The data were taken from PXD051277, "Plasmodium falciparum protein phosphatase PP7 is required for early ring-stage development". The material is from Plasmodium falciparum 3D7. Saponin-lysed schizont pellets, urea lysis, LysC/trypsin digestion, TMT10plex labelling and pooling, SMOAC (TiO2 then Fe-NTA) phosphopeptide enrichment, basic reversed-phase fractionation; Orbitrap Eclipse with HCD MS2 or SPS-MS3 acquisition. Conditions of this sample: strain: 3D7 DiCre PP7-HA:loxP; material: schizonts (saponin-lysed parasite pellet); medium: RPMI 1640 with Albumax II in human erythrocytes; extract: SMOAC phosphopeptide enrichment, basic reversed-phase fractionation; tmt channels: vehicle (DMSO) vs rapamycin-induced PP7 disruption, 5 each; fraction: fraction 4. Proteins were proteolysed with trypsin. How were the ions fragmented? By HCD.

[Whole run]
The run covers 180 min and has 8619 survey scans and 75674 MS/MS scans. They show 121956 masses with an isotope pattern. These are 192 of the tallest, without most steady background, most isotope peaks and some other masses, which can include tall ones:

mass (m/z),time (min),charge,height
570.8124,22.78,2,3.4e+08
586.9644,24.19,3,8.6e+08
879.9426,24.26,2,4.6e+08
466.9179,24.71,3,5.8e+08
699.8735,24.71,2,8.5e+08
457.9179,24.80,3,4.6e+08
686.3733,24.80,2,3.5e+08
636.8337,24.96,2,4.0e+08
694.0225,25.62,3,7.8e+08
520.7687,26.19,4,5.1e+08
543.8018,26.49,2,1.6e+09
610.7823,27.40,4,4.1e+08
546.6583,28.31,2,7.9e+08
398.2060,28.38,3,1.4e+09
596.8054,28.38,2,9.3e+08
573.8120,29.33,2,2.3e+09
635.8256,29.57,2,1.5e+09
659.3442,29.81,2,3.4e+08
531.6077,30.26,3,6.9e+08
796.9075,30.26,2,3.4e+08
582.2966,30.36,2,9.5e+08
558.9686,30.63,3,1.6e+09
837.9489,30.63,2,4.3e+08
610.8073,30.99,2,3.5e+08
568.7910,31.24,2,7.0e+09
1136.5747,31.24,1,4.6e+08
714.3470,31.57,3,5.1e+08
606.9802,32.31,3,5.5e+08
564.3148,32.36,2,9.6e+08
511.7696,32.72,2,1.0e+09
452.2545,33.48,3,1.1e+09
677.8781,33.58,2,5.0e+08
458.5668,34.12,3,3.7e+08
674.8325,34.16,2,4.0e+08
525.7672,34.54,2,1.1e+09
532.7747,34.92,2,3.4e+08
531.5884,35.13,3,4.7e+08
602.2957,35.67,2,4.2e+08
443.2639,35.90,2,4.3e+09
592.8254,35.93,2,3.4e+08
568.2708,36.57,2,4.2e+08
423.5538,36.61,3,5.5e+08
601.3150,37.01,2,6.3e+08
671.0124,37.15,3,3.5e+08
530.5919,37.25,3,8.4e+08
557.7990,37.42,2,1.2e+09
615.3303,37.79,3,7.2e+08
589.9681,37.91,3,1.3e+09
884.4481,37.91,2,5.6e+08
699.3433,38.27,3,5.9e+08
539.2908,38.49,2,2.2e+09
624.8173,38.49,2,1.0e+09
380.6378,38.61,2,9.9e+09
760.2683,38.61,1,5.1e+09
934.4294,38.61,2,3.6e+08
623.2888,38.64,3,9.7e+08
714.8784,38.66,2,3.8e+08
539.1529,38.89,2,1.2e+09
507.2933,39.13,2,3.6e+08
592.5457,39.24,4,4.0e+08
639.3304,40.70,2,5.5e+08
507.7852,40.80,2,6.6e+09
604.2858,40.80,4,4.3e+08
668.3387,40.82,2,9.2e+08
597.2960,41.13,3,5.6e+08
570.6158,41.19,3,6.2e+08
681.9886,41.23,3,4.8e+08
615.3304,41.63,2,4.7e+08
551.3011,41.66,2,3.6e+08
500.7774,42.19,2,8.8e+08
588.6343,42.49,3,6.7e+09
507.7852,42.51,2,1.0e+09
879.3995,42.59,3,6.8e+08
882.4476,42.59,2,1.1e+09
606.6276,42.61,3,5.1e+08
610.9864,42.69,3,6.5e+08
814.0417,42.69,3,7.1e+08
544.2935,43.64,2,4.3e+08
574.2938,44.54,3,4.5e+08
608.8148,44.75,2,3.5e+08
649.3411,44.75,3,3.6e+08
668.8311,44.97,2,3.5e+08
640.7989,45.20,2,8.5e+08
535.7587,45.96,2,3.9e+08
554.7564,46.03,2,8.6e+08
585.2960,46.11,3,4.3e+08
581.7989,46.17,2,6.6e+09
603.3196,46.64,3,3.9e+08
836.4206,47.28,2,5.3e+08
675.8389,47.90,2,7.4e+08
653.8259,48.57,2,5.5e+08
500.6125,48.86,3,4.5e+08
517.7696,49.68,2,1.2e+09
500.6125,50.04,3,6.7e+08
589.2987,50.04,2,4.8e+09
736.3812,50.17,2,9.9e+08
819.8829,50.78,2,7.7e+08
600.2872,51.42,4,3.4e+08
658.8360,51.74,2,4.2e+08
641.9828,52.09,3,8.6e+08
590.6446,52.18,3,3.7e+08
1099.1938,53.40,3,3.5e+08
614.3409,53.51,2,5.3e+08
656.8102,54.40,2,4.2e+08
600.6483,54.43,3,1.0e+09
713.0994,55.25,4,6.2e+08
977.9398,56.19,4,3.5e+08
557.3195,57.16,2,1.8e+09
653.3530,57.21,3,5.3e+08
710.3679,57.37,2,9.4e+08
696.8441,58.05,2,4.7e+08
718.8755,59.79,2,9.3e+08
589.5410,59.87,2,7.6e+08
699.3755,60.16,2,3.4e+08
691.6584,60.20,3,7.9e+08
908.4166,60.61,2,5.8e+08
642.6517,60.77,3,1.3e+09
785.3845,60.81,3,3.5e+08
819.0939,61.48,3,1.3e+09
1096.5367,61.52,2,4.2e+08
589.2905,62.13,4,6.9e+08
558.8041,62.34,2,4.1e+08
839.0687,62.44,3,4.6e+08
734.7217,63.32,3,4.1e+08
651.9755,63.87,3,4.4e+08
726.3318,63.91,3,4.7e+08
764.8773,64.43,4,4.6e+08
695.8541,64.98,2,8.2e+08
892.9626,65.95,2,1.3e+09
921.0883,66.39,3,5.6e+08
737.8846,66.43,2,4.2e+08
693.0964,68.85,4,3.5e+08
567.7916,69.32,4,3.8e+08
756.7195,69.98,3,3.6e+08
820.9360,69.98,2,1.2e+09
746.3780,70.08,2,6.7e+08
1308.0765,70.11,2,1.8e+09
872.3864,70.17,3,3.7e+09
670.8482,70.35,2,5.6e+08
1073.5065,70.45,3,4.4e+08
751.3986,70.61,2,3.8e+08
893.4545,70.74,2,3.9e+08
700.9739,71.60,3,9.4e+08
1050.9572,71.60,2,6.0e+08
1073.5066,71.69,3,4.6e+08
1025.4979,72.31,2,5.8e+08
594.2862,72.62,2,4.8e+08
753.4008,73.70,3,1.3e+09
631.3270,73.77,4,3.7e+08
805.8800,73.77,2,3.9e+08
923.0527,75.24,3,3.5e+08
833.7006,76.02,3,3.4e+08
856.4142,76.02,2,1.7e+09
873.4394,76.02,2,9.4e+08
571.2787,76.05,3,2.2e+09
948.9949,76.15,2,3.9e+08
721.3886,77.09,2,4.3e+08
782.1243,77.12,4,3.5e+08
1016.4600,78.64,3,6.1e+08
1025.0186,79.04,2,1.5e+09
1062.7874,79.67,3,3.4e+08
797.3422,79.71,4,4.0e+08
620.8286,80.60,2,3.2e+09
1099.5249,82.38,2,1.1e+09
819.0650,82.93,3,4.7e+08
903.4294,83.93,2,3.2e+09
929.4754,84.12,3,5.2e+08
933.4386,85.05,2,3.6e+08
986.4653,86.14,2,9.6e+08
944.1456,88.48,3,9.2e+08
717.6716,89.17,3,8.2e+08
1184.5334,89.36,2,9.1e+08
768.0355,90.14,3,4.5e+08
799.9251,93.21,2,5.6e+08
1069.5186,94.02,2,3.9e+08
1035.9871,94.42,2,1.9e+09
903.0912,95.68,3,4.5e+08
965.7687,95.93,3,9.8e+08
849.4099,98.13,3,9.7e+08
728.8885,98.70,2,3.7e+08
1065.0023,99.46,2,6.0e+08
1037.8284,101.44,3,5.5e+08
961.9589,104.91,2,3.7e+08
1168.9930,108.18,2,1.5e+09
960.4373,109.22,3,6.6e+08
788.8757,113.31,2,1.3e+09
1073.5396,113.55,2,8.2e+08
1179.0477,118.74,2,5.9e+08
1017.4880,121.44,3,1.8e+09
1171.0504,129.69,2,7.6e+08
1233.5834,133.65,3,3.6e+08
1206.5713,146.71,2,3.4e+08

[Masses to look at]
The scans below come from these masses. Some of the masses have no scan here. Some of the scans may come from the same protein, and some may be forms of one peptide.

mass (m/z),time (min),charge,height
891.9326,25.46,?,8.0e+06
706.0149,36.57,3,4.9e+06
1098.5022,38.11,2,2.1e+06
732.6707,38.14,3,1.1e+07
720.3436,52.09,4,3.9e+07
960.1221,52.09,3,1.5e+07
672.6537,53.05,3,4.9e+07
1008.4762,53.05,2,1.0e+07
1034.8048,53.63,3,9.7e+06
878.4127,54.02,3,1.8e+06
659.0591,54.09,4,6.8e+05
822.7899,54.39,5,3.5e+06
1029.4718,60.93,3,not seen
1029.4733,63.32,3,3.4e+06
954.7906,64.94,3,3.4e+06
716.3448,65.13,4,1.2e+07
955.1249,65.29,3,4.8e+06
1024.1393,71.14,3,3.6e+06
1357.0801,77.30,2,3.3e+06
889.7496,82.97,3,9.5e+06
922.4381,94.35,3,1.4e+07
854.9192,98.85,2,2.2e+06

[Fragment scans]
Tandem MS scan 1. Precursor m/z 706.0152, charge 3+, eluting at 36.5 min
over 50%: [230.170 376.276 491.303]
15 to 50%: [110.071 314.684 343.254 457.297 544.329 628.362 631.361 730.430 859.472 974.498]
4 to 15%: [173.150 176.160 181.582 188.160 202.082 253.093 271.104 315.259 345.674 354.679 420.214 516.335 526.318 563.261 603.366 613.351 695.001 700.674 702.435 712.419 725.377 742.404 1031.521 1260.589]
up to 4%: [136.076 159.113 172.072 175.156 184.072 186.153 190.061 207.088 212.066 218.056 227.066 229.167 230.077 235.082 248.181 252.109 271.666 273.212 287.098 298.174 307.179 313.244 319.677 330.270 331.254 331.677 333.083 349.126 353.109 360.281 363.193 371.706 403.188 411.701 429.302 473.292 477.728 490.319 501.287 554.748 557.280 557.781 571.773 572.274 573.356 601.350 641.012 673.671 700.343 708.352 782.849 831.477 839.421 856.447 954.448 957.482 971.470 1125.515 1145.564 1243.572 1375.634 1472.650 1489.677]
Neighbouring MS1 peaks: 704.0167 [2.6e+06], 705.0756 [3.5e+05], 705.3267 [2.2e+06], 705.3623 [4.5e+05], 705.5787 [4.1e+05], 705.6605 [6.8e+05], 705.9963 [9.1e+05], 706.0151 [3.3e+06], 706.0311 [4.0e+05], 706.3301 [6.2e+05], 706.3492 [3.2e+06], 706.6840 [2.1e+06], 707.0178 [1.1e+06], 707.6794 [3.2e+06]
Ions assigned: 376.276 = y1+; 491.303 = y2+; 628.362 = y3+; 314.684 = y3++; 742.404 = y4+; 371.706 = y4++; 856.447 = y5+; 971.470 = y6+; 571.773 = y8++; 343.254 = b1+; 457.297 = b2+; 544.329 = b3+; 631.361 = b4+; 730.430 = b5+; 859.472 = b6+; 974.498 = b7+; 1031.521 = b8+; 1145.564 = b9+; 1260.589 = b10+; 473.292 = y2-H2O+; 725.377 = y4-NH3+; 363.193 = y4-NH3++; 839.421 = y5-NH3+; 420.214 = y5-NH3++; 954.448 = y6-NH3+; 477.728 = y6-NH3++; 1125.515 = y8-NH3+; 563.261 = y8-NH3++; 526.318 = b3-H2O+; 613.351 = b4-H2O+; 712.419 = b5-H2O+; 1243.572 = b10-NH3+; 315.259 = a1+; 429.302 = a2+; 516.335 = a3+; 603.366 = a4+; 702.435 = a5+; 831.477 = a6+; 700.343 = precursor-NH3+++; 172.072 = int(GN); 184.072 = int(NS-H2O); 202.082 = int(NS); 230.077 = int(ND); 252.109 = int(NH); 253.093 = int(HD); 287.098 = int(DGN); 110.071 = imm(H); 230.170 = tag ion; 572.274 = y8++ isotope; 700.674 = precursor-NH3+++ isotope
Match: [TMT6plex]-LNSSVEDGNDNNHDK[TMT6plex] 0.99

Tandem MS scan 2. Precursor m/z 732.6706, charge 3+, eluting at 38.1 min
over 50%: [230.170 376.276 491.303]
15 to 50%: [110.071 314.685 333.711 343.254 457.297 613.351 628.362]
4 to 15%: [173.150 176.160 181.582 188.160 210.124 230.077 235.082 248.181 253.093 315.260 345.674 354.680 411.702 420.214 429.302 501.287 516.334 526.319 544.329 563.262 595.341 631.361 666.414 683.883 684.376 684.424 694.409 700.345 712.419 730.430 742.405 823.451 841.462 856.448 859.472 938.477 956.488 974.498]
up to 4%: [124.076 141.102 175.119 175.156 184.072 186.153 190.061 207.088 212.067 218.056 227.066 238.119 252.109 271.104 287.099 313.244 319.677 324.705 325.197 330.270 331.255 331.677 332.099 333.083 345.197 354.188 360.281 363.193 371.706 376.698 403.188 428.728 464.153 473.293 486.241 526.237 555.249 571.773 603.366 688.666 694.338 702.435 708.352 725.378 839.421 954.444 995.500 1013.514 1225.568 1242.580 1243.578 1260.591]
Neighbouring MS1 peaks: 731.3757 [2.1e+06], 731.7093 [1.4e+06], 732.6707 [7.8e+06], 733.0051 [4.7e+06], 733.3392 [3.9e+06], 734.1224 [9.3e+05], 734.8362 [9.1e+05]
Against scan 1, the neutral mass is about 79.97 Da heavier. Recurring here: scan 1's y1+, y2+, y3+, y3++, y4+, y4++, y5+ and y8++.
Ions assigned: 376.276 = y1+; 491.303 = y2+; 628.362 = y3+; 314.685 = y3++; 742.405 = y4+; 371.706 = y4++; 856.448 = y5+; 428.728 = y5++; 486.241 = y6++; 571.773 = y8++; 343.254 = b1+; 457.297 = b2+; 544.329 = b3+; 473.293 = y2-H2O+; 725.378 = y4-NH3+; 363.193 = y4-NH3++; 839.421 = y5-NH3+; 420.214 = y5-NH3++; 954.444 = y6-NH3+; 563.262 = y8-NH3++; 526.319 = b3-H2O+; 613.351 = b4-H3PO4+; 712.419 = b5-H3PO4+; 841.462 = b6-H3PO4+; 956.488 = b7-H3PO4+; 1013.514 = b8-H3PO4+; 1242.580 = b10-H3PO4+; 315.260 = a1+; 429.302 = a2+; 516.334 = a3+; 230.077 = int(ND); 252.109 = int(NH); 253.093 = int(HD); 287.099 = int(DGN); 110.071 = imm(H); 230.170 = tag ion; 1243.578 = b10-H3PO4+ isotope
Match: [TMT6plex]-LNSS[Phospho]VEDGNDNNHDK[TMT6plex] 0.95; else [TMT6plex]-LNS[Phospho]SVEDGNDNNHDK[TMT6plex] 0.05
The doubt is over which residue is modified.

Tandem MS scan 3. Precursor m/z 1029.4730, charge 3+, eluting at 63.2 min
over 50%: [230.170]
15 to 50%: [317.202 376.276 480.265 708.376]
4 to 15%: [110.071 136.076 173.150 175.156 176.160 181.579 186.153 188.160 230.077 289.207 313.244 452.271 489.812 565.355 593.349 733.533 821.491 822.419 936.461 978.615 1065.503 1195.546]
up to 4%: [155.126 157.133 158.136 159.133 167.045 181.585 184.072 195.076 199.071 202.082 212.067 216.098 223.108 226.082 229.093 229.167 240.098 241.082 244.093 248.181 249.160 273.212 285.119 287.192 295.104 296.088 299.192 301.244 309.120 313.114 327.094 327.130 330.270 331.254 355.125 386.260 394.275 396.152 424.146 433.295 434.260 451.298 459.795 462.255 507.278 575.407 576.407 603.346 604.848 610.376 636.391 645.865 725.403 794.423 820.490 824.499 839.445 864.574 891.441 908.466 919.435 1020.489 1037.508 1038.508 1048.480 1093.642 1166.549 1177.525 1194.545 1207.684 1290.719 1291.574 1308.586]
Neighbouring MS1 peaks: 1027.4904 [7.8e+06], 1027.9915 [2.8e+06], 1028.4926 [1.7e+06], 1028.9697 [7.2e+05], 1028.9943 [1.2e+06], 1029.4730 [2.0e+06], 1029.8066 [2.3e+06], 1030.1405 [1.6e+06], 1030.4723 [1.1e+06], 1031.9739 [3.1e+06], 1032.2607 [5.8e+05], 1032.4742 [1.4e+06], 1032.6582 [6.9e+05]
Ions assigned: 376.276 = y1+; 733.533 = y2+; 864.574 = y3+; 978.615 = y4+; 489.812 = y4++; 1093.642 = y5+; 1207.684 = y6+; 317.202 = b1+; 480.265 = b2+; 593.349 = b3+; 708.376 = b4+; 822.419 = b5+; 936.461 = b6+; 1065.503 = b7+; 1194.545 = b8+; 1308.586 = b9+; 1290.719 = y7-CH4SO+; 462.255 = b2-H2O+; 919.435 = b6-NH3+; 1048.480 = b7-NH3+; 1177.525 = b8-NH3+; 1291.574 = b9-NH3+; 289.207 = a1+; 452.271 = a2+; 565.355 = a3+; 794.423 = a5+; 908.466 = a6+; 1037.508 = a7+; 1166.549 = a8+; 202.082 = int(DN-CO); 216.098 = int(NE-CO); 226.082 = int(NE-H2O); 229.093 = int(NN); 230.077 = int(DN); 244.093 = int(NE); 603.346 = int(NMK[TMT6plex]); 136.076 = imm(Y); 230.170 = tag ion; 1038.508 = a7+ isotope; 1195.546 = b8+ isotope
Match: [TMT6plex]-SYLDNNEENS[Phospho]EQM[Oxidation]NDNMK[TMT6plex]K[TMT6plex] 0.99

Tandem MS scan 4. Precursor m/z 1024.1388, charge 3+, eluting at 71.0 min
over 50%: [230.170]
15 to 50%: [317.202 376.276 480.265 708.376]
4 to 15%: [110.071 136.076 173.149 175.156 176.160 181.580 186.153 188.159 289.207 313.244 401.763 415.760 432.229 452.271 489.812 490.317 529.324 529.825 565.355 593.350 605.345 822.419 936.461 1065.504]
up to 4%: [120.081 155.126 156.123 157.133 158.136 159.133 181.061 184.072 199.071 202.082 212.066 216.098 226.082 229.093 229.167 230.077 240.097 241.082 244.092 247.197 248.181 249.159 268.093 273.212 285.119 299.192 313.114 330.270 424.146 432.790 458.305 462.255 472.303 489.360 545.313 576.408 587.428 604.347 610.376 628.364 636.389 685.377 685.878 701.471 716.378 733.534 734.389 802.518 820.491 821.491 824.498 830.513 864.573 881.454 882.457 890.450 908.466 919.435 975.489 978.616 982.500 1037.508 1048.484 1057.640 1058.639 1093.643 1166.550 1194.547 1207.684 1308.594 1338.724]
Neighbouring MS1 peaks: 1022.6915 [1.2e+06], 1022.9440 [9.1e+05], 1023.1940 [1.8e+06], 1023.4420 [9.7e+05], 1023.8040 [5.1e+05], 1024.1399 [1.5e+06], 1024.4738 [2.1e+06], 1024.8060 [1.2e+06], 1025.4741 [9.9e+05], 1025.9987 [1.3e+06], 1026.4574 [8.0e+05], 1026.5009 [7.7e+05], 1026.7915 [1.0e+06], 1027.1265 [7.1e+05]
Against scan 3, the neutral mass is about 16.00 Da lighter. The peaks in common include that scan's b9+, y1+, y2+, y3+, y4+, y4++, y5+ and y6+.
Ions assigned: 376.276 = y1+; 733.534 = y2+; 864.573 = y3+; 432.790 = y3++; 978.616 = y4+; 489.812 = y4++; 1093.643 = y5+; 1207.684 = y6+; 604.347 = y6++; 1338.724 = y7+; 317.202 = b1+; 480.265 = b2+; 593.350 = b3+; 708.376 = b4+; 822.419 = b5+; 936.461 = b6+; 1065.504 = b7+; 1194.547 = b8+; 1308.594 = b9+; 462.255 = b2-H2O+; 919.435 = b6-NH3+; 1048.484 = b7-NH3+; 289.207 = a1+; 452.271 = a2+; 565.355 = a3+; 908.466 = a6+; 1037.508 = a7+; 1166.550 = a8+; 136.076 = imm(Y); 230.170 = tag ion
Match: [TMT6plex]-SYLDNNEENS[Phospho]EQMNDNMK[TMT6plex]K[TMT6plex] 0.99

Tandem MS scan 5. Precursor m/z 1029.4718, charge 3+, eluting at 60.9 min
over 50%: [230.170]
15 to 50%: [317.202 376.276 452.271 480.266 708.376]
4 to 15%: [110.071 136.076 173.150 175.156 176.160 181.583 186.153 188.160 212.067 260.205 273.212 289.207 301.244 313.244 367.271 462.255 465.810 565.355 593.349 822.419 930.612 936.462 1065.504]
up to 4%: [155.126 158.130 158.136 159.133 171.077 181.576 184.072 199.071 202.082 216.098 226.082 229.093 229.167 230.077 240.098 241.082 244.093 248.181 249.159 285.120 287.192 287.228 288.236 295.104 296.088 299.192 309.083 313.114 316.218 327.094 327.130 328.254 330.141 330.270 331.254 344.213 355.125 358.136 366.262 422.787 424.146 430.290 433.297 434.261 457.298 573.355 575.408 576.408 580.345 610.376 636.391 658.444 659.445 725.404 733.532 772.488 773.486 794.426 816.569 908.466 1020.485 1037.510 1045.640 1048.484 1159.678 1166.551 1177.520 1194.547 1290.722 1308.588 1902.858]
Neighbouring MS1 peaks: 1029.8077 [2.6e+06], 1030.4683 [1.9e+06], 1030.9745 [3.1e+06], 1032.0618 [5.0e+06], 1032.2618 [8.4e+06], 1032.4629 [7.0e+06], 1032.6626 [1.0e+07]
The same precursor as scan 3, but 2 min earlier. Shared peaks include scan 3's b4+, b5+, b6+, b7+, b8+, b9+, y1+ and y2+.
Ions assigned: 376.276 = y1+; 733.532 = y2+; 367.271 = y2++; 317.202 = b1+; 480.266 = b2+; 593.349 = b3+; 708.376 = b4+; 822.419 = b5+; 936.462 = b6+; 1065.504 = b7+; 1194.547 = b8+; 1308.588 = b9+; 1290.722 = y7-CH4SO+; 462.255 = b2-H2O+; 1048.484 = b7-NH3+; 1177.520 = b8-NH3+; 289.207 = a1+; 452.271 = a2+; 565.355 = a3+; 794.426 = a5+; 908.466 = a6+; 1037.510 = a7+; 1166.551 = a8+; 358.136 = int(NNE); 136.076 = imm(Y); 230.170 = tag ion
Match: [TMT6plex]-SYLDNNEENS[Phospho]EQM[Oxidation]NDNMK[TMT6plex]K[TMT6plex] 0.65; else [TMT6plex]-SYLDNNEENS[Phospho]EQMNDNM[Oxidation]K[TMT6plex]K[TMT6plex] 0.35
The doubt is over which residue is modified.

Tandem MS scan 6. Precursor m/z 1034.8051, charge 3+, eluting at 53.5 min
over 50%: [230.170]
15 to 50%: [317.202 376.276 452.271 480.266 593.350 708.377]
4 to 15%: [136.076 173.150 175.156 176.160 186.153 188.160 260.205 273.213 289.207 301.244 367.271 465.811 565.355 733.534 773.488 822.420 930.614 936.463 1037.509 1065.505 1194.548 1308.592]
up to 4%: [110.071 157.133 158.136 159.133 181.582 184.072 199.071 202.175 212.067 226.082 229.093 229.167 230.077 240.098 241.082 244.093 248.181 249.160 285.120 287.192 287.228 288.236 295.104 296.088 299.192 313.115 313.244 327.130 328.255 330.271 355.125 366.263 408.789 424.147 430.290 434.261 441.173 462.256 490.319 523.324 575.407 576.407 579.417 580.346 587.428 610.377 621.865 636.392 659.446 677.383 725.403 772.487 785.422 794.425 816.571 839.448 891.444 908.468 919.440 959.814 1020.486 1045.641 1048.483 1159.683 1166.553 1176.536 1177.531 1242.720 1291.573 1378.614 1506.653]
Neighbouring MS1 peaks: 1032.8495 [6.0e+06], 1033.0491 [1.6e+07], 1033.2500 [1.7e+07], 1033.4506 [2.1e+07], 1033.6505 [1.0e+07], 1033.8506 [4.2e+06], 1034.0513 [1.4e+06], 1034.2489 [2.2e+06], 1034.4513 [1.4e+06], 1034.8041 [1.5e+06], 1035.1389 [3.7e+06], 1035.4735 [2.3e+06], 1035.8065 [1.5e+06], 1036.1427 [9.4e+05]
Relative to scan 3, the neutral mass is about 16.00 Da heavier. Shared peaks include scan 3's b4+, b5+, b6+, b7+, b8+, b9+, y1+ and y2+.
Ions assigned: 376.276 = y1+; 733.534 = y2+; 367.271 = y2++; 317.202 = b1+; 480.266 = b2+; 593.350 = b3+; 708.377 = b4+; 822.420 = b5+; 936.463 = b6+; 1065.505 = b7+; 1194.548 = b8+; 1308.592 = b9+; 816.571 = y3-CH4SO+; 930.614 = y4-CH4SO+; 1045.641 = y5-CH4SO+; 1159.683 = y6-CH4SO+; 462.256 = b2-H2O+; 919.440 = b6-NH3+; 1048.483 = b7-NH3+; 1176.536 = b8-H2O+; 1177.531 = b8-NH3+; 1291.573 = b9-NH3+; 1506.653 = b11-H3PO4+; 289.207 = a1+; 452.271 = a2+; 565.355 = a3+; 794.425 = a5+; 908.468 = a6+; 1037.509 = a7+; 1166.553 = a8+; 226.082 = int(NE-H2O); 229.093 = int(NN); 230.077 = int(DN); 244.093 = int(NE); 136.076 = imm(Y); 230.170 = tag ion
Match: [TMT6plex]-SYLDNNEENS[Phospho]EQM[Oxidation]NDNM[Oxidation]K[TMT6plex]K[TMT6plex] 0.99

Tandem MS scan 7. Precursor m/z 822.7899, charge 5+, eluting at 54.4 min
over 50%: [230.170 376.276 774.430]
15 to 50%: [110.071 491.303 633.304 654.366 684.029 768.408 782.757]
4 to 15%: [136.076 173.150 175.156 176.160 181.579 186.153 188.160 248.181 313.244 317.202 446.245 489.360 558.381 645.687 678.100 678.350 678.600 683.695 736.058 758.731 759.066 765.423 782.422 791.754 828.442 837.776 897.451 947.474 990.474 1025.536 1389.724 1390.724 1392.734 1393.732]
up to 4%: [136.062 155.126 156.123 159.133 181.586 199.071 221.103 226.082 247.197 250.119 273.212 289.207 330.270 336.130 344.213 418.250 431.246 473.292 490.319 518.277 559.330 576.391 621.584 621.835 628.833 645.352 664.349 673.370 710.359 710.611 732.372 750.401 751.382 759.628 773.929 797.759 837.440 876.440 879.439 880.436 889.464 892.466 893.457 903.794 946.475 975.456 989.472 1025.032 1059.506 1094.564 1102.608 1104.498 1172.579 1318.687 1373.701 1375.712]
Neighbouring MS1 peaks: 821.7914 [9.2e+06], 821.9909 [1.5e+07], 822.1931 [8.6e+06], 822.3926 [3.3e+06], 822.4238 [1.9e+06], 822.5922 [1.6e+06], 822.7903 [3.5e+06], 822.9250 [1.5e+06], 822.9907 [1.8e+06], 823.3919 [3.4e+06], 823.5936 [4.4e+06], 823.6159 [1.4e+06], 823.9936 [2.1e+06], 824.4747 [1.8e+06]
Ions assigned: 376.276 = y1+; 491.303 = y2+; 654.366 = y3+; 768.408 = y4+; 897.451 = y5+; 317.202 = b1+; 518.277 = b3+; 633.304 = b4+; 732.372 = b5+; 975.456 = b7+; 1104.498 = b8+; 473.292 = y2-H2O+; 750.401 = y4-H2O+; 751.382 = y4-NH3+; 879.439 = y5-H2O+; 289.207 = a1+; 110.071 = imm(H); 136.076 = imm(Y); 230.170 = tag ion
Match: [TMT6plex]-SSNDVNEEK[TMT6plex]K[TMT6plex]NDVGS[Phospho]VHM[Oxidation]DENTENYDK[TMT6plex] 0.60; else [TMT6plex]-SSNDVNEEK[TMT6plex]K[TMT6plex]NDVGSVHM[Oxidation]DENT[Phospho]ENYDK[TMT6plex] 0.30
The doubt is over which residue is modified.

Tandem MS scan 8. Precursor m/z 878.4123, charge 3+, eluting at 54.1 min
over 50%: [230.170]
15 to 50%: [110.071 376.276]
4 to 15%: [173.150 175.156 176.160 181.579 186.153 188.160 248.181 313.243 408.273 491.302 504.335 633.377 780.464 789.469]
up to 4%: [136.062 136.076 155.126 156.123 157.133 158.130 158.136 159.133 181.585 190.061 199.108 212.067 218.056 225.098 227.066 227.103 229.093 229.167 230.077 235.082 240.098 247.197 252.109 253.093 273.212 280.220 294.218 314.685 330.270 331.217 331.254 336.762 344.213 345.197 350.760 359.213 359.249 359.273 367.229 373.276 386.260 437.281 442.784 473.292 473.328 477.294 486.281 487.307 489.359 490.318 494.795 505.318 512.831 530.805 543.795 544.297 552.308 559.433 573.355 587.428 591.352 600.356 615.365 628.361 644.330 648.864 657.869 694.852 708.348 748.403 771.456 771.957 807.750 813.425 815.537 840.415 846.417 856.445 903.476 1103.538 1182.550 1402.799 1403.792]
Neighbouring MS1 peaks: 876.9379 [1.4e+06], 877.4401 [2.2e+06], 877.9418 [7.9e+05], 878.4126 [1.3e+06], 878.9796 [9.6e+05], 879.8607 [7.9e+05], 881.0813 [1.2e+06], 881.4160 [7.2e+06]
Against scan 2, the neutral mass is about 437.23 Da heavier. Shared peaks include that scan's y1+, y2+, y3+, y3++ and y5+.
Ions assigned: 376.276 = y1+; 491.302 = y2+; 628.361 = y3+; 314.685 = y3++; 856.445 = y5+; 587.428 = b1+; 294.218 = b1++; 350.760 = b2++; 359.249 = y1-NH3+; 473.292 = y2-H2O+; 559.433 = a1+; 110.071 = imm(H); 230.170 = tag ion
Match: [TMT6plex]-K[TMT6plex]LNS[Phospho]S[Phospho]VEDGNDNNHDK[TMT6plex] 0.90

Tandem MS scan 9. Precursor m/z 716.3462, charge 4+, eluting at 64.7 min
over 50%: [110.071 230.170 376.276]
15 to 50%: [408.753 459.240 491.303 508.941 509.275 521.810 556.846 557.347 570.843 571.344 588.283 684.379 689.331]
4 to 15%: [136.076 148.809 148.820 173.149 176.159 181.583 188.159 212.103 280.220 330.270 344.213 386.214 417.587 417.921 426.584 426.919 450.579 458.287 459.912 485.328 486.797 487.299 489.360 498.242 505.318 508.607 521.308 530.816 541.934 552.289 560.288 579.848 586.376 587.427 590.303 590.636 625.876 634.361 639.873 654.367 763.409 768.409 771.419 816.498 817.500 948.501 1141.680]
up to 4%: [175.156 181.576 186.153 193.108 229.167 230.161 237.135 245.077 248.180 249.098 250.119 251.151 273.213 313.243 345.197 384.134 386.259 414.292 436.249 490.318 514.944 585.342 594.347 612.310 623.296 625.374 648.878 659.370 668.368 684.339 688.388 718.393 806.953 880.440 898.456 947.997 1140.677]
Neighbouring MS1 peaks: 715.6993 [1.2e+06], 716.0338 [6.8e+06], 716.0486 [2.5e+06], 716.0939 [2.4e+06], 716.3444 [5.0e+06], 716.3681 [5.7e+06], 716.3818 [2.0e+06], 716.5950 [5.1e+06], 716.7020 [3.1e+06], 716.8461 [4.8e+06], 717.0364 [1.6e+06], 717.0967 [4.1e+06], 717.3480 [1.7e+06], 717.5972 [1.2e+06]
Ions assigned: 376.276 = y1+; 491.303 = y2+; 654.367 = y3+; 768.409 = y4+; 587.427 = b1+; 816.498 = b3+; 408.753 = b3++; 458.287 = b4++; 486.797 = b5++; 459.240 = b8+++; 521.308 = b6-H3PO4++; 1140.677 = b7-H3PO4+; 570.843 = b7-H3PO4++; 384.134 = int(HMD); 110.071 = imm(H); 136.076 = imm(Y); 230.170 = tag ion; 817.500 = b3+ isotope
Match: [TMT6plex]-K[TMT6plex]NDVGS[Phospho]VHMDENTENYDK[TMT6plex] 0.80; else [TMT6plex]-K[TMT6plex]NDVGSVHMDENT[Phospho]ENYDK[TMT6plex] 0.15
The doubt is over which residue is modified.

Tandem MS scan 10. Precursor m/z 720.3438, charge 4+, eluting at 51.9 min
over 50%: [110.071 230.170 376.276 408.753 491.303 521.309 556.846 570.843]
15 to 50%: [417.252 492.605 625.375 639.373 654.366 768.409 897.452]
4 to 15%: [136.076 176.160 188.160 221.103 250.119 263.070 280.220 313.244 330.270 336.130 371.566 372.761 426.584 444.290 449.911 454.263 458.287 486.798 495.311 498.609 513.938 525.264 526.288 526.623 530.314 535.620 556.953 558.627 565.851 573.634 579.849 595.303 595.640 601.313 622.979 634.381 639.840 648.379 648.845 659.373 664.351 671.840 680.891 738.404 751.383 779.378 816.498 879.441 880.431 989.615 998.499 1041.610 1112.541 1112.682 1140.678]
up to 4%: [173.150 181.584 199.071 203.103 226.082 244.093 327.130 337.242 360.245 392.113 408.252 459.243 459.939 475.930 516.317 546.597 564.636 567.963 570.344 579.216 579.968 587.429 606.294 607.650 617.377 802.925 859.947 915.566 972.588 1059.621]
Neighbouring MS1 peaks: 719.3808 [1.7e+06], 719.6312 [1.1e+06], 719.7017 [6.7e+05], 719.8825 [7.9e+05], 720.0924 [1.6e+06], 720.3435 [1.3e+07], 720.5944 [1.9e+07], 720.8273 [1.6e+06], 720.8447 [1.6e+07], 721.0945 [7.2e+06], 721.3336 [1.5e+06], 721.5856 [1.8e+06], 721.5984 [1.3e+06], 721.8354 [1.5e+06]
Ions assigned: 376.276 = y1+; 491.303 = y2+; 654.366 = y3+; 768.409 = y4+; 897.452 = y5+; 998.499 = y6+; 1112.541 = y7+; 587.429 = b1+; 816.498 = b3+; 408.753 = b3++; 915.566 = b4+; 458.287 = b4++; 972.588 = b5+; 486.798 = b5++; 459.243 = b8+++; 546.597 = b10+++; 751.383 = y4-NH3+; 879.441 = y5-H2O+; 880.431 = y5-NH3+; 1041.610 = b6-H3PO4+; 521.309 = b6-H3PO4++; 1140.678 = b7-H3PO4+; 570.843 = b7-H3PO4++; 639.373 = b8-H3PO4++; 226.082 = int(EN-H2O); 244.093 = int(EN); 263.070 = int(M[Oxidation]D); 392.113 = int(M[Oxidation]DE); 110.071 = imm(H); 136.076 = imm(Y); 230.170 = tag ion
Match: [TMT6plex]-K[TMT6plex]NDVGS[Phospho]VHM[Oxidation]DENTENYDK[TMT6plex] 0.99

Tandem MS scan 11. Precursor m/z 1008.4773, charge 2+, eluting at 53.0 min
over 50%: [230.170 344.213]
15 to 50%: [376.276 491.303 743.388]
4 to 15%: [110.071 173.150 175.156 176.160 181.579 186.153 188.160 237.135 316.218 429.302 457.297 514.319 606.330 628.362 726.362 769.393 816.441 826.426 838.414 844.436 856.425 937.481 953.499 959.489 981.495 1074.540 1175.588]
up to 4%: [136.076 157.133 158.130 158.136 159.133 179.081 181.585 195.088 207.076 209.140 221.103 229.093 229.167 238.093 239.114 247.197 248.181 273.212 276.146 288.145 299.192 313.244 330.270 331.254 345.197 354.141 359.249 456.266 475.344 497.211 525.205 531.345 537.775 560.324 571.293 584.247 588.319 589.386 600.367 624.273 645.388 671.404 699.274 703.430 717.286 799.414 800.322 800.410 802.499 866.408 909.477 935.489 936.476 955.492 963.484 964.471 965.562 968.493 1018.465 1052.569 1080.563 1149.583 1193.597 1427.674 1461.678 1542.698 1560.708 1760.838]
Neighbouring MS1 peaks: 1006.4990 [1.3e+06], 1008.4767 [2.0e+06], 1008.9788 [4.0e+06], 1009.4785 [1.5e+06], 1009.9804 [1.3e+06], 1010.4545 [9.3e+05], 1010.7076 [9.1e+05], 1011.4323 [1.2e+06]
Ions assigned: 376.276 = y1+; 491.303 = y2+; 606.330 = y3+; 769.393 = y4+; 344.213 = b1+; 457.297 = b2+; 514.319 = b3+; 628.362 = b4+; 743.388 = b5+; 844.436 = b6+; 981.495 = b7+; 1080.563 = b8+; 359.249 = y1-NH3+; 588.319 = y3-H2O+; 838.414 = y5-H3PO4+; 937.481 = y6-H3PO4+; 1074.540 = y7-H3PO4+; 537.775 = y7-H3PO4++; 1175.588 = y8-H3PO4+; 1461.678 = y11-H3PO4+; 726.362 = b5-NH3+; 826.426 = b6-H2O+; 963.484 = b7-H2O+; 964.471 = b7-NH3+; 1149.583 = b9-H3PO4+; 1427.674 = b11-H3PO4+; 1542.698 = b12-H3PO4+; 316.218 = a1+; 429.302 = a2+; 600.367 = a4+; 816.441 = a6+; 953.499 = a7+; 1052.569 = a8+; 959.489 = precursor-H3PO4++; 209.140 = int(HV-CO); 221.103 = int(TH-H2O); 237.135 = int(HV); 239.114 = int(TH); 354.141 = int(DTH); 110.071 = imm(H); 136.076 = imm(Y); 230.170 = tag ion
Match: [TMT6plex]-NIGNDTHVS[Phospho]YDDK[TMT6plex] 0.99

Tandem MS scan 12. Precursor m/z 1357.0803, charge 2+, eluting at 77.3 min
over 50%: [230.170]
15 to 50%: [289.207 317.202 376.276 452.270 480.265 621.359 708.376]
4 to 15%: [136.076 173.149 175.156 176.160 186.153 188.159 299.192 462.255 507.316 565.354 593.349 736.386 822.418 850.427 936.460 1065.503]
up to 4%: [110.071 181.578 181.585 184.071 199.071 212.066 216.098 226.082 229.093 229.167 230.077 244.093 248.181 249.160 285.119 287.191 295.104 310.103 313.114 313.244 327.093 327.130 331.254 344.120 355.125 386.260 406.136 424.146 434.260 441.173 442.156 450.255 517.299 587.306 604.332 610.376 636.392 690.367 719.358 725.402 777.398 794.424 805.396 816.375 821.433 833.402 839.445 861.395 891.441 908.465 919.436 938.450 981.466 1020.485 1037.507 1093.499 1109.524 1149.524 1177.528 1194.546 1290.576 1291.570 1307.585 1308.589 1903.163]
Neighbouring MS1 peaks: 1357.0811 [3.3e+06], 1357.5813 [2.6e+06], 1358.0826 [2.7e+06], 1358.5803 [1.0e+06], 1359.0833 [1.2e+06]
Relative to scan 4, this peptide measures about 357.25 Da lighter. Shared peaks include that scan's b3+, b4+, b5+, b6+, b7+, b8+, b9+ and y1+. Shifted by that mass: that scan's y3+ to 507.316 (y2+ here), y4+ to 621.359 (y3+ here), y5+ to 736.386 (y4+ here), y6+ to 850.427 (y5+ here), y7+ to 981.466 (y6+ here).
Ions assigned: 376.276 = y1+; 507.316 = y2+; 621.359 = y3+; 736.386 = y4+; 850.427 = y5+; 981.466 = y6+; 1109.524 = y7+; 317.202 = b1+; 480.265 = b2+; 593.349 = b3+; 708.376 = b4+; 822.418 = b5+; 936.460 = b6+; 1065.503 = b7+; 1194.546 = b8+; 1308.589 = b9+; 604.332 = y3-NH3+; 719.358 = y4-NH3+; 833.402 = y5-NH3+; 1307.585 = y9-H3PO4+; 462.255 = b2-H2O+; 690.367 = b4-H2O+; 805.396 = b5-NH3+; 919.436 = b6-NH3+; 1177.528 = b8-NH3+; 1290.576 = b9-H2O+; 1291.570 = b9-NH3+; 289.207 = a1+; 452.270 = a2+; 565.354 = a3+; 794.424 = a5+; 908.465 = a6+; 1037.507 = a7+; 216.098 = int(NE-CO); 226.082 = int(NE-H2O); 229.093 = int(NN); 230.077 = int(DN); 244.093 = int(NE); 344.120 = int(DNN); 136.076 = imm(Y); 230.170 = tag ion
Match: [TMT6plex]-SYLDNNEENS[Phospho]EQMNDNMK[TMT6plex] 0.99

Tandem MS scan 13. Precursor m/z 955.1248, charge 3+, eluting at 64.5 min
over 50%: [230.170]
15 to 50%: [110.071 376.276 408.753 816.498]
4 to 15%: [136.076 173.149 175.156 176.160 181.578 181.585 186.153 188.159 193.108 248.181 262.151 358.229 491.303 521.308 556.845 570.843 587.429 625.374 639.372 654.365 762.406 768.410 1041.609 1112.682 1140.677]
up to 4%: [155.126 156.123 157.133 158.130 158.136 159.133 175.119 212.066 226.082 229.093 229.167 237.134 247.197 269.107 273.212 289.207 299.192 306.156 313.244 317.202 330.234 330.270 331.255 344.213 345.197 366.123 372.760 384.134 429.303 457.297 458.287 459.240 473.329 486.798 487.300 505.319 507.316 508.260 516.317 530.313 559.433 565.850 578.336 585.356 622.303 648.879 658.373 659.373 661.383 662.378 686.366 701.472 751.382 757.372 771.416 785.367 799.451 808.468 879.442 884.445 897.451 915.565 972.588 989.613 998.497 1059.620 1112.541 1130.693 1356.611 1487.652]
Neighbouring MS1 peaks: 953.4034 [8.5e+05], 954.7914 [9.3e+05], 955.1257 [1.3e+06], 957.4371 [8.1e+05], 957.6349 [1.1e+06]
Ions assigned: 376.276 = y1+; 491.303 = y2+; 654.365 = y3+; 768.410 = y4+; 897.451 = y5+; 998.497 = y6+; 1112.541 = y7+; 1356.611 = y9+; 1487.652 = y10+; 587.429 = b1+; 701.472 = b2+; 816.498 = b3+; 408.753 = b3++; 915.565 = b4+; 458.287 = b4++; 972.588 = b5+; 486.798 = b5++; 751.382 = y4-NH3+; 879.442 = y5-H2O+; 1041.609 = b6-H3PO4+; 521.308 = b6-H3PO4++; 1140.677 = b7-H3PO4+; 570.843 = b7-H3PO4++; 639.372 = b8-H3PO4++; 762.406 = b10-H3PO4++; 559.433 = a1+; 384.134 = int(HMD); 110.071 = imm(H); 136.076 = imm(Y); 230.170 = tag ion; 487.300 = b5++ isotope
Match: [TMT6plex]-K[TMT6plex]NDVGS[Phospho]VHMDENTENYDK[TMT6plex] isolated at M+1 0.99

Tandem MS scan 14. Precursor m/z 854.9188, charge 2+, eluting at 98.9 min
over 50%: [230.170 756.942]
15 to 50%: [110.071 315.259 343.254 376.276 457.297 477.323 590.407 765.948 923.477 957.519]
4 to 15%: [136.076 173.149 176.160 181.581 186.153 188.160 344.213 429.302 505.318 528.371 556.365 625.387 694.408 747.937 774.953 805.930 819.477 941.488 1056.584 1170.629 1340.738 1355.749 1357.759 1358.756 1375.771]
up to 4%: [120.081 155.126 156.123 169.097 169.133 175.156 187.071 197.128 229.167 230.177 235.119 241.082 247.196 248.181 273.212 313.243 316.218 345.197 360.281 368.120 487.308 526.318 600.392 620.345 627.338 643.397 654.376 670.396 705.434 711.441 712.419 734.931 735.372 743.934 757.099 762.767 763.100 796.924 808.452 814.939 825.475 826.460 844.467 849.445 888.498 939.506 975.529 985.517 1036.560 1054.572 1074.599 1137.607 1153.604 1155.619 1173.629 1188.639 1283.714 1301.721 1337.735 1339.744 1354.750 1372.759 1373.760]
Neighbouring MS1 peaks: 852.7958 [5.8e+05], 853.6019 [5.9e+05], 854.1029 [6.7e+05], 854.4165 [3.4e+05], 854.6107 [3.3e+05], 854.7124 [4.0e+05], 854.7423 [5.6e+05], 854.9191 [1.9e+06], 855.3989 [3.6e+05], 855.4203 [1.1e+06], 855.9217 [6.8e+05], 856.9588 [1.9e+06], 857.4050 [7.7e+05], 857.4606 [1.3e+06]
Ions assigned: 376.276 = y1+; 477.323 = y2+; 590.407 = y3+; 705.434 = y4+; 819.477 = y5+; 343.254 = b1+; 457.297 = b2+; 556.365 = b3+; 888.498 = y6-H3PO4+; 625.387 = b4-H3PO4+; 315.259 = a1+; 429.302 = a2+; 528.371 = a3+; 805.930 = precursor-H3PO4++; 230.170 = tag ion
Match: [TMT6plex]-LNVS[Phospho]S[Phospho]NDITK[TMT6plex] 0.98

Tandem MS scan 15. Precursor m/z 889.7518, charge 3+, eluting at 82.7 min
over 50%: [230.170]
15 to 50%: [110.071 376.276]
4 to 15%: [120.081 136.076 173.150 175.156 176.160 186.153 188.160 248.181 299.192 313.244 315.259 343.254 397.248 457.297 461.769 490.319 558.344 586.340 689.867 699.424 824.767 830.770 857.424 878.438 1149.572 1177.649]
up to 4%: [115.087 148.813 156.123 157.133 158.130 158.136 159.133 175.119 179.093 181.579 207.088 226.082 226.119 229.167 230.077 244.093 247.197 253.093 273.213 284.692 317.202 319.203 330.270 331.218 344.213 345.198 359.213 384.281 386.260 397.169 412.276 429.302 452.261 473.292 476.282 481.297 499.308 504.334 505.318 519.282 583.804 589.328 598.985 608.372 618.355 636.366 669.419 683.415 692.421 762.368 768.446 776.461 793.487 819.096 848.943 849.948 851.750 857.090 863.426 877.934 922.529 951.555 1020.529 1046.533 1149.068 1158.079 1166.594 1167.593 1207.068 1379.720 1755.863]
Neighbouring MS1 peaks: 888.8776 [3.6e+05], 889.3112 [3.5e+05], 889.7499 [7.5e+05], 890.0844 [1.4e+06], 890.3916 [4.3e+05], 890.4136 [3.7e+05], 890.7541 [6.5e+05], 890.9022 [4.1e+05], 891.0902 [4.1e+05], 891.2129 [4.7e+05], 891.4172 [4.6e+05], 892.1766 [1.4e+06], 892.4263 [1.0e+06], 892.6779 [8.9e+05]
Ions assigned: 376.276 = y1+; 490.319 = y2+; 793.487 = y4+; 397.248 = y4++; 922.529 = y5+; 461.769 = y5++; 519.282 = y6++; 1166.594 = y7+; 583.804 = y7++; 762.368 = y10++; 343.254 = b1+; 457.297 = b2+; 586.340 = b3+; 699.424 = b4+; 473.292 = y2-NH3+; 776.461 = y4-NH3+; 1020.529 = y6-NH3+; 1149.572 = y7-NH3+; 768.446 = b5-H3PO4+; 1046.533 = b7-H3PO4+; 315.259 = a1+; 429.302 = a2+; 558.344 = a3+; 857.090 = precursor-H3PO4+++; 120.081 = imm(F); 136.076 = imm(Y); 230.170 = tag ion; 1167.593 = y7+ isotope
Match: [TMT6plex]-LNEIS[Phospho]YDNNEEDEFRNK[TMT6plex] 0.90; else [TMT6plex]-LNEISY[Phospho]DNNEEDEFRNK[TMT6plex] 0.10
The doubt is over which residue is modified.

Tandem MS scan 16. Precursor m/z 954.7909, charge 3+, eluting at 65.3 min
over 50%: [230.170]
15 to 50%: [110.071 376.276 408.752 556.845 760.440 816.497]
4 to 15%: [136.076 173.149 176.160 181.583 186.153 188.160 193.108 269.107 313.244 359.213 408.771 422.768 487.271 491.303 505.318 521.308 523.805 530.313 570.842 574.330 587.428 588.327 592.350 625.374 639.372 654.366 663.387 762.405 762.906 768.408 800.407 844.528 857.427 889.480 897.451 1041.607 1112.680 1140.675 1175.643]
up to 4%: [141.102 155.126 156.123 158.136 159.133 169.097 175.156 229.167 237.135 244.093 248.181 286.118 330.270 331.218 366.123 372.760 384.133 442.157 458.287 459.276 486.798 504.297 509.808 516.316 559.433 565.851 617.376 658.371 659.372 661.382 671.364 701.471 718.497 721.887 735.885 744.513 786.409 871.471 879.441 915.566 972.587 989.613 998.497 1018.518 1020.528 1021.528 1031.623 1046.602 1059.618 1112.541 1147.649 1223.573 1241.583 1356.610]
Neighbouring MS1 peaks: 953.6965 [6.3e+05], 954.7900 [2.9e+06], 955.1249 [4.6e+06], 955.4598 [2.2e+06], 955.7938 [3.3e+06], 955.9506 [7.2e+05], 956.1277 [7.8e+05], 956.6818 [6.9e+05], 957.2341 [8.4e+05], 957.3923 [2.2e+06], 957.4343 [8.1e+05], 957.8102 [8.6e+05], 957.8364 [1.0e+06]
Against scan 10, this peptide measures about 16.00 Da lighter. Shared peaks include that scan's b5++, y1+, y2+, y3+, y4+, y5+, y6+ and y7+.
Ions assigned: 376.276 = y1+; 491.303 = y2+; 654.366 = y3+; 768.408 = y4+; 897.451 = y5+; 998.497 = y6+; 1112.541 = y7+; 1241.583 = y8+; 1356.610 = y9+; 587.428 = b1+; 701.471 = b2+; 816.497 = b3+; 408.752 = b3++; 915.566 = b4+; 458.287 = b4++; 972.587 = b5+; 486.798 = b5++; 879.441 = y5-H2O+; 1223.573 = y8-H2O+; 1041.607 = b6-H3PO4+; 521.308 = b6-H3PO4++; 1140.675 = b7-H3PO4+; 570.842 = b7-H3PO4++; 639.372 = b8-H3PO4++; 762.405 = b10-H3PO4++; 559.433 = a1+; 384.133 = int(HMD); 110.071 = imm(H); 136.076 = imm(Y); 230.170 = tag ion; 762.906 = b10-H3PO4++ isotope
Match: [TMT6plex]-K[TMT6plex]NDVGS[Phospho]VHMDENTENYDK[TMT6plex] 0.99

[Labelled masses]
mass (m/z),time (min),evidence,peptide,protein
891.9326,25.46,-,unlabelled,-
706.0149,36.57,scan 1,[TMT6plex]-LNSSVEDGNDNNHDK[TMT6plex],Chromatin remodeling protein (Q8IIW0)
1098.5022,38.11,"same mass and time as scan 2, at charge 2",[TMT6plex]-LNSS[Phospho]VEDGNDNNHDK[TMT6plex] (site uncertain),Chromatin remodeling protein (Q8IIW0)
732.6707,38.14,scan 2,[TMT6plex]-LNSS[Phospho]VEDGNDNNHDK[TMT6plex] (site uncertain),Chromatin remodeling protein (Q8IIW0)
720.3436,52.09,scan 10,[TMT6plex]-K[TMT6plex]NDVGS[Phospho]VHM[Oxidation]DENTENYDK[TMT6plex],Chromatin remodeling protein (Q8IIW0)
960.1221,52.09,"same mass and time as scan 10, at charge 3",[TMT6plex]-K[TMT6plex]NDVGS[Phospho]VHM[Oxidation]DENTENYDK[TMT6plex],Chromatin remodeling protein (Q8IIW0)
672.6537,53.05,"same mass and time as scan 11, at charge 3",[TMT6plex]-NIGNDTHVS[Phospho]YDDK[TMT6plex],Chromatin remodeling protein (Q8IIW0)
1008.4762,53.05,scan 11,[TMT6plex]-NIGNDTHVS[Phospho]YDDK[TMT6plex],Chromatin remodeling protein (Q8IIW0)
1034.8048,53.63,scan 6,[TMT6plex]-SYLDNNEENS[Phospho]EQM[Oxidation]NDNM[Oxidation]K[TMT6plex]K[TMT6plex],Chromatin remodeling protein (Q8IIW0)
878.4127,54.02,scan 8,[TMT6plex]-K[TMT6plex]LNS[Phospho]S[Phospho]VEDGNDNNHDK[TMT6plex],Chromatin remodeling protein (Q8IIW0)
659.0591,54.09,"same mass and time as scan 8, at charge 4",[TMT6plex]-K[TMT6plex]LNS[Phospho]S[Phospho]VEDGNDNNHDK[TMT6plex],Chromatin remodeling protein (Q8IIW0)
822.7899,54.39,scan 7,[TMT6plex]-SSNDVNEEK[TMT6plex]K[TMT6plex]NDVGS[Phospho]VHM[Oxidation]DENTENYDK[TMT6plex] (site uncertain),Chromatin remodeling protein (Q8IIW0)
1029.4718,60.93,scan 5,[TMT6plex]-SYLDNNEENS[Phospho]EQM[Oxidation]NDNMK[TMT6plex]K[TMT6plex] (site uncertain),Chromatin remodeling protein (Q8IIW0)
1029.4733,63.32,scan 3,[TMT6plex]-SYLDNNEENS[Phospho]EQM[Oxidation]NDNMK[TMT6plex]K[TMT6plex],Chromatin remodeling protein (Q8IIW0)
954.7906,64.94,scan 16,[TMT6plex]-K[TMT6plex]NDVGS[Phospho]VHMDENTENYDK[TMT6plex],Chromatin remodeling protein (Q8IIW0)
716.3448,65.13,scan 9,[TMT6plex]-K[TMT6plex]NDVGS[Phospho]VHMDENTENYDK[TMT6plex] (site uncertain),Chromatin remodeling protein (Q8IIW0)
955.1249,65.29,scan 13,[TMT6plex]-K[TMT6plex]NDVGS[Phospho]VHMDENTENYDK[TMT6plex] isolated at M+1,Chromatin remodeling protein (Q8IIW0)
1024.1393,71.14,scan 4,[TMT6plex]-SYLDNNEENS[Phospho]EQMNDNMK[TMT6plex]K[TMT6plex],Chromatin remodeling protein (Q8IIW0)
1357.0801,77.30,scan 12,[TMT6plex]-SYLDNNEENS[Phospho]EQMNDNMK[TMT6plex],Chromatin remodeling protein (Q8IIW0)
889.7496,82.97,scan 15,[TMT6plex]-LNEIS[Phospho]YDNNEEDEFRNK[TMT6plex] (site uncertain),Chromatin remodeling protein (Q8IIW0)
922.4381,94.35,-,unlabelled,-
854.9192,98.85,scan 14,[TMT6plex]-LNVS[Phospho]S[Phospho]NDITK[TMT6plex],Chromatin remodeling protein (Q8IIW0)

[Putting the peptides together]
- Scans 1, 2, 3, 4, 5, 6, 7, 8, 9, 10, 11, 12, 13, 14, 15 and 16: 9 peptides of Chromatin remodeling protein (PF3D7_1104200, Q8IIW0). These scans cover residues 11-37, 66-75, 88-103, 108-120, 123-141 and 144-160 of its 1426 residues.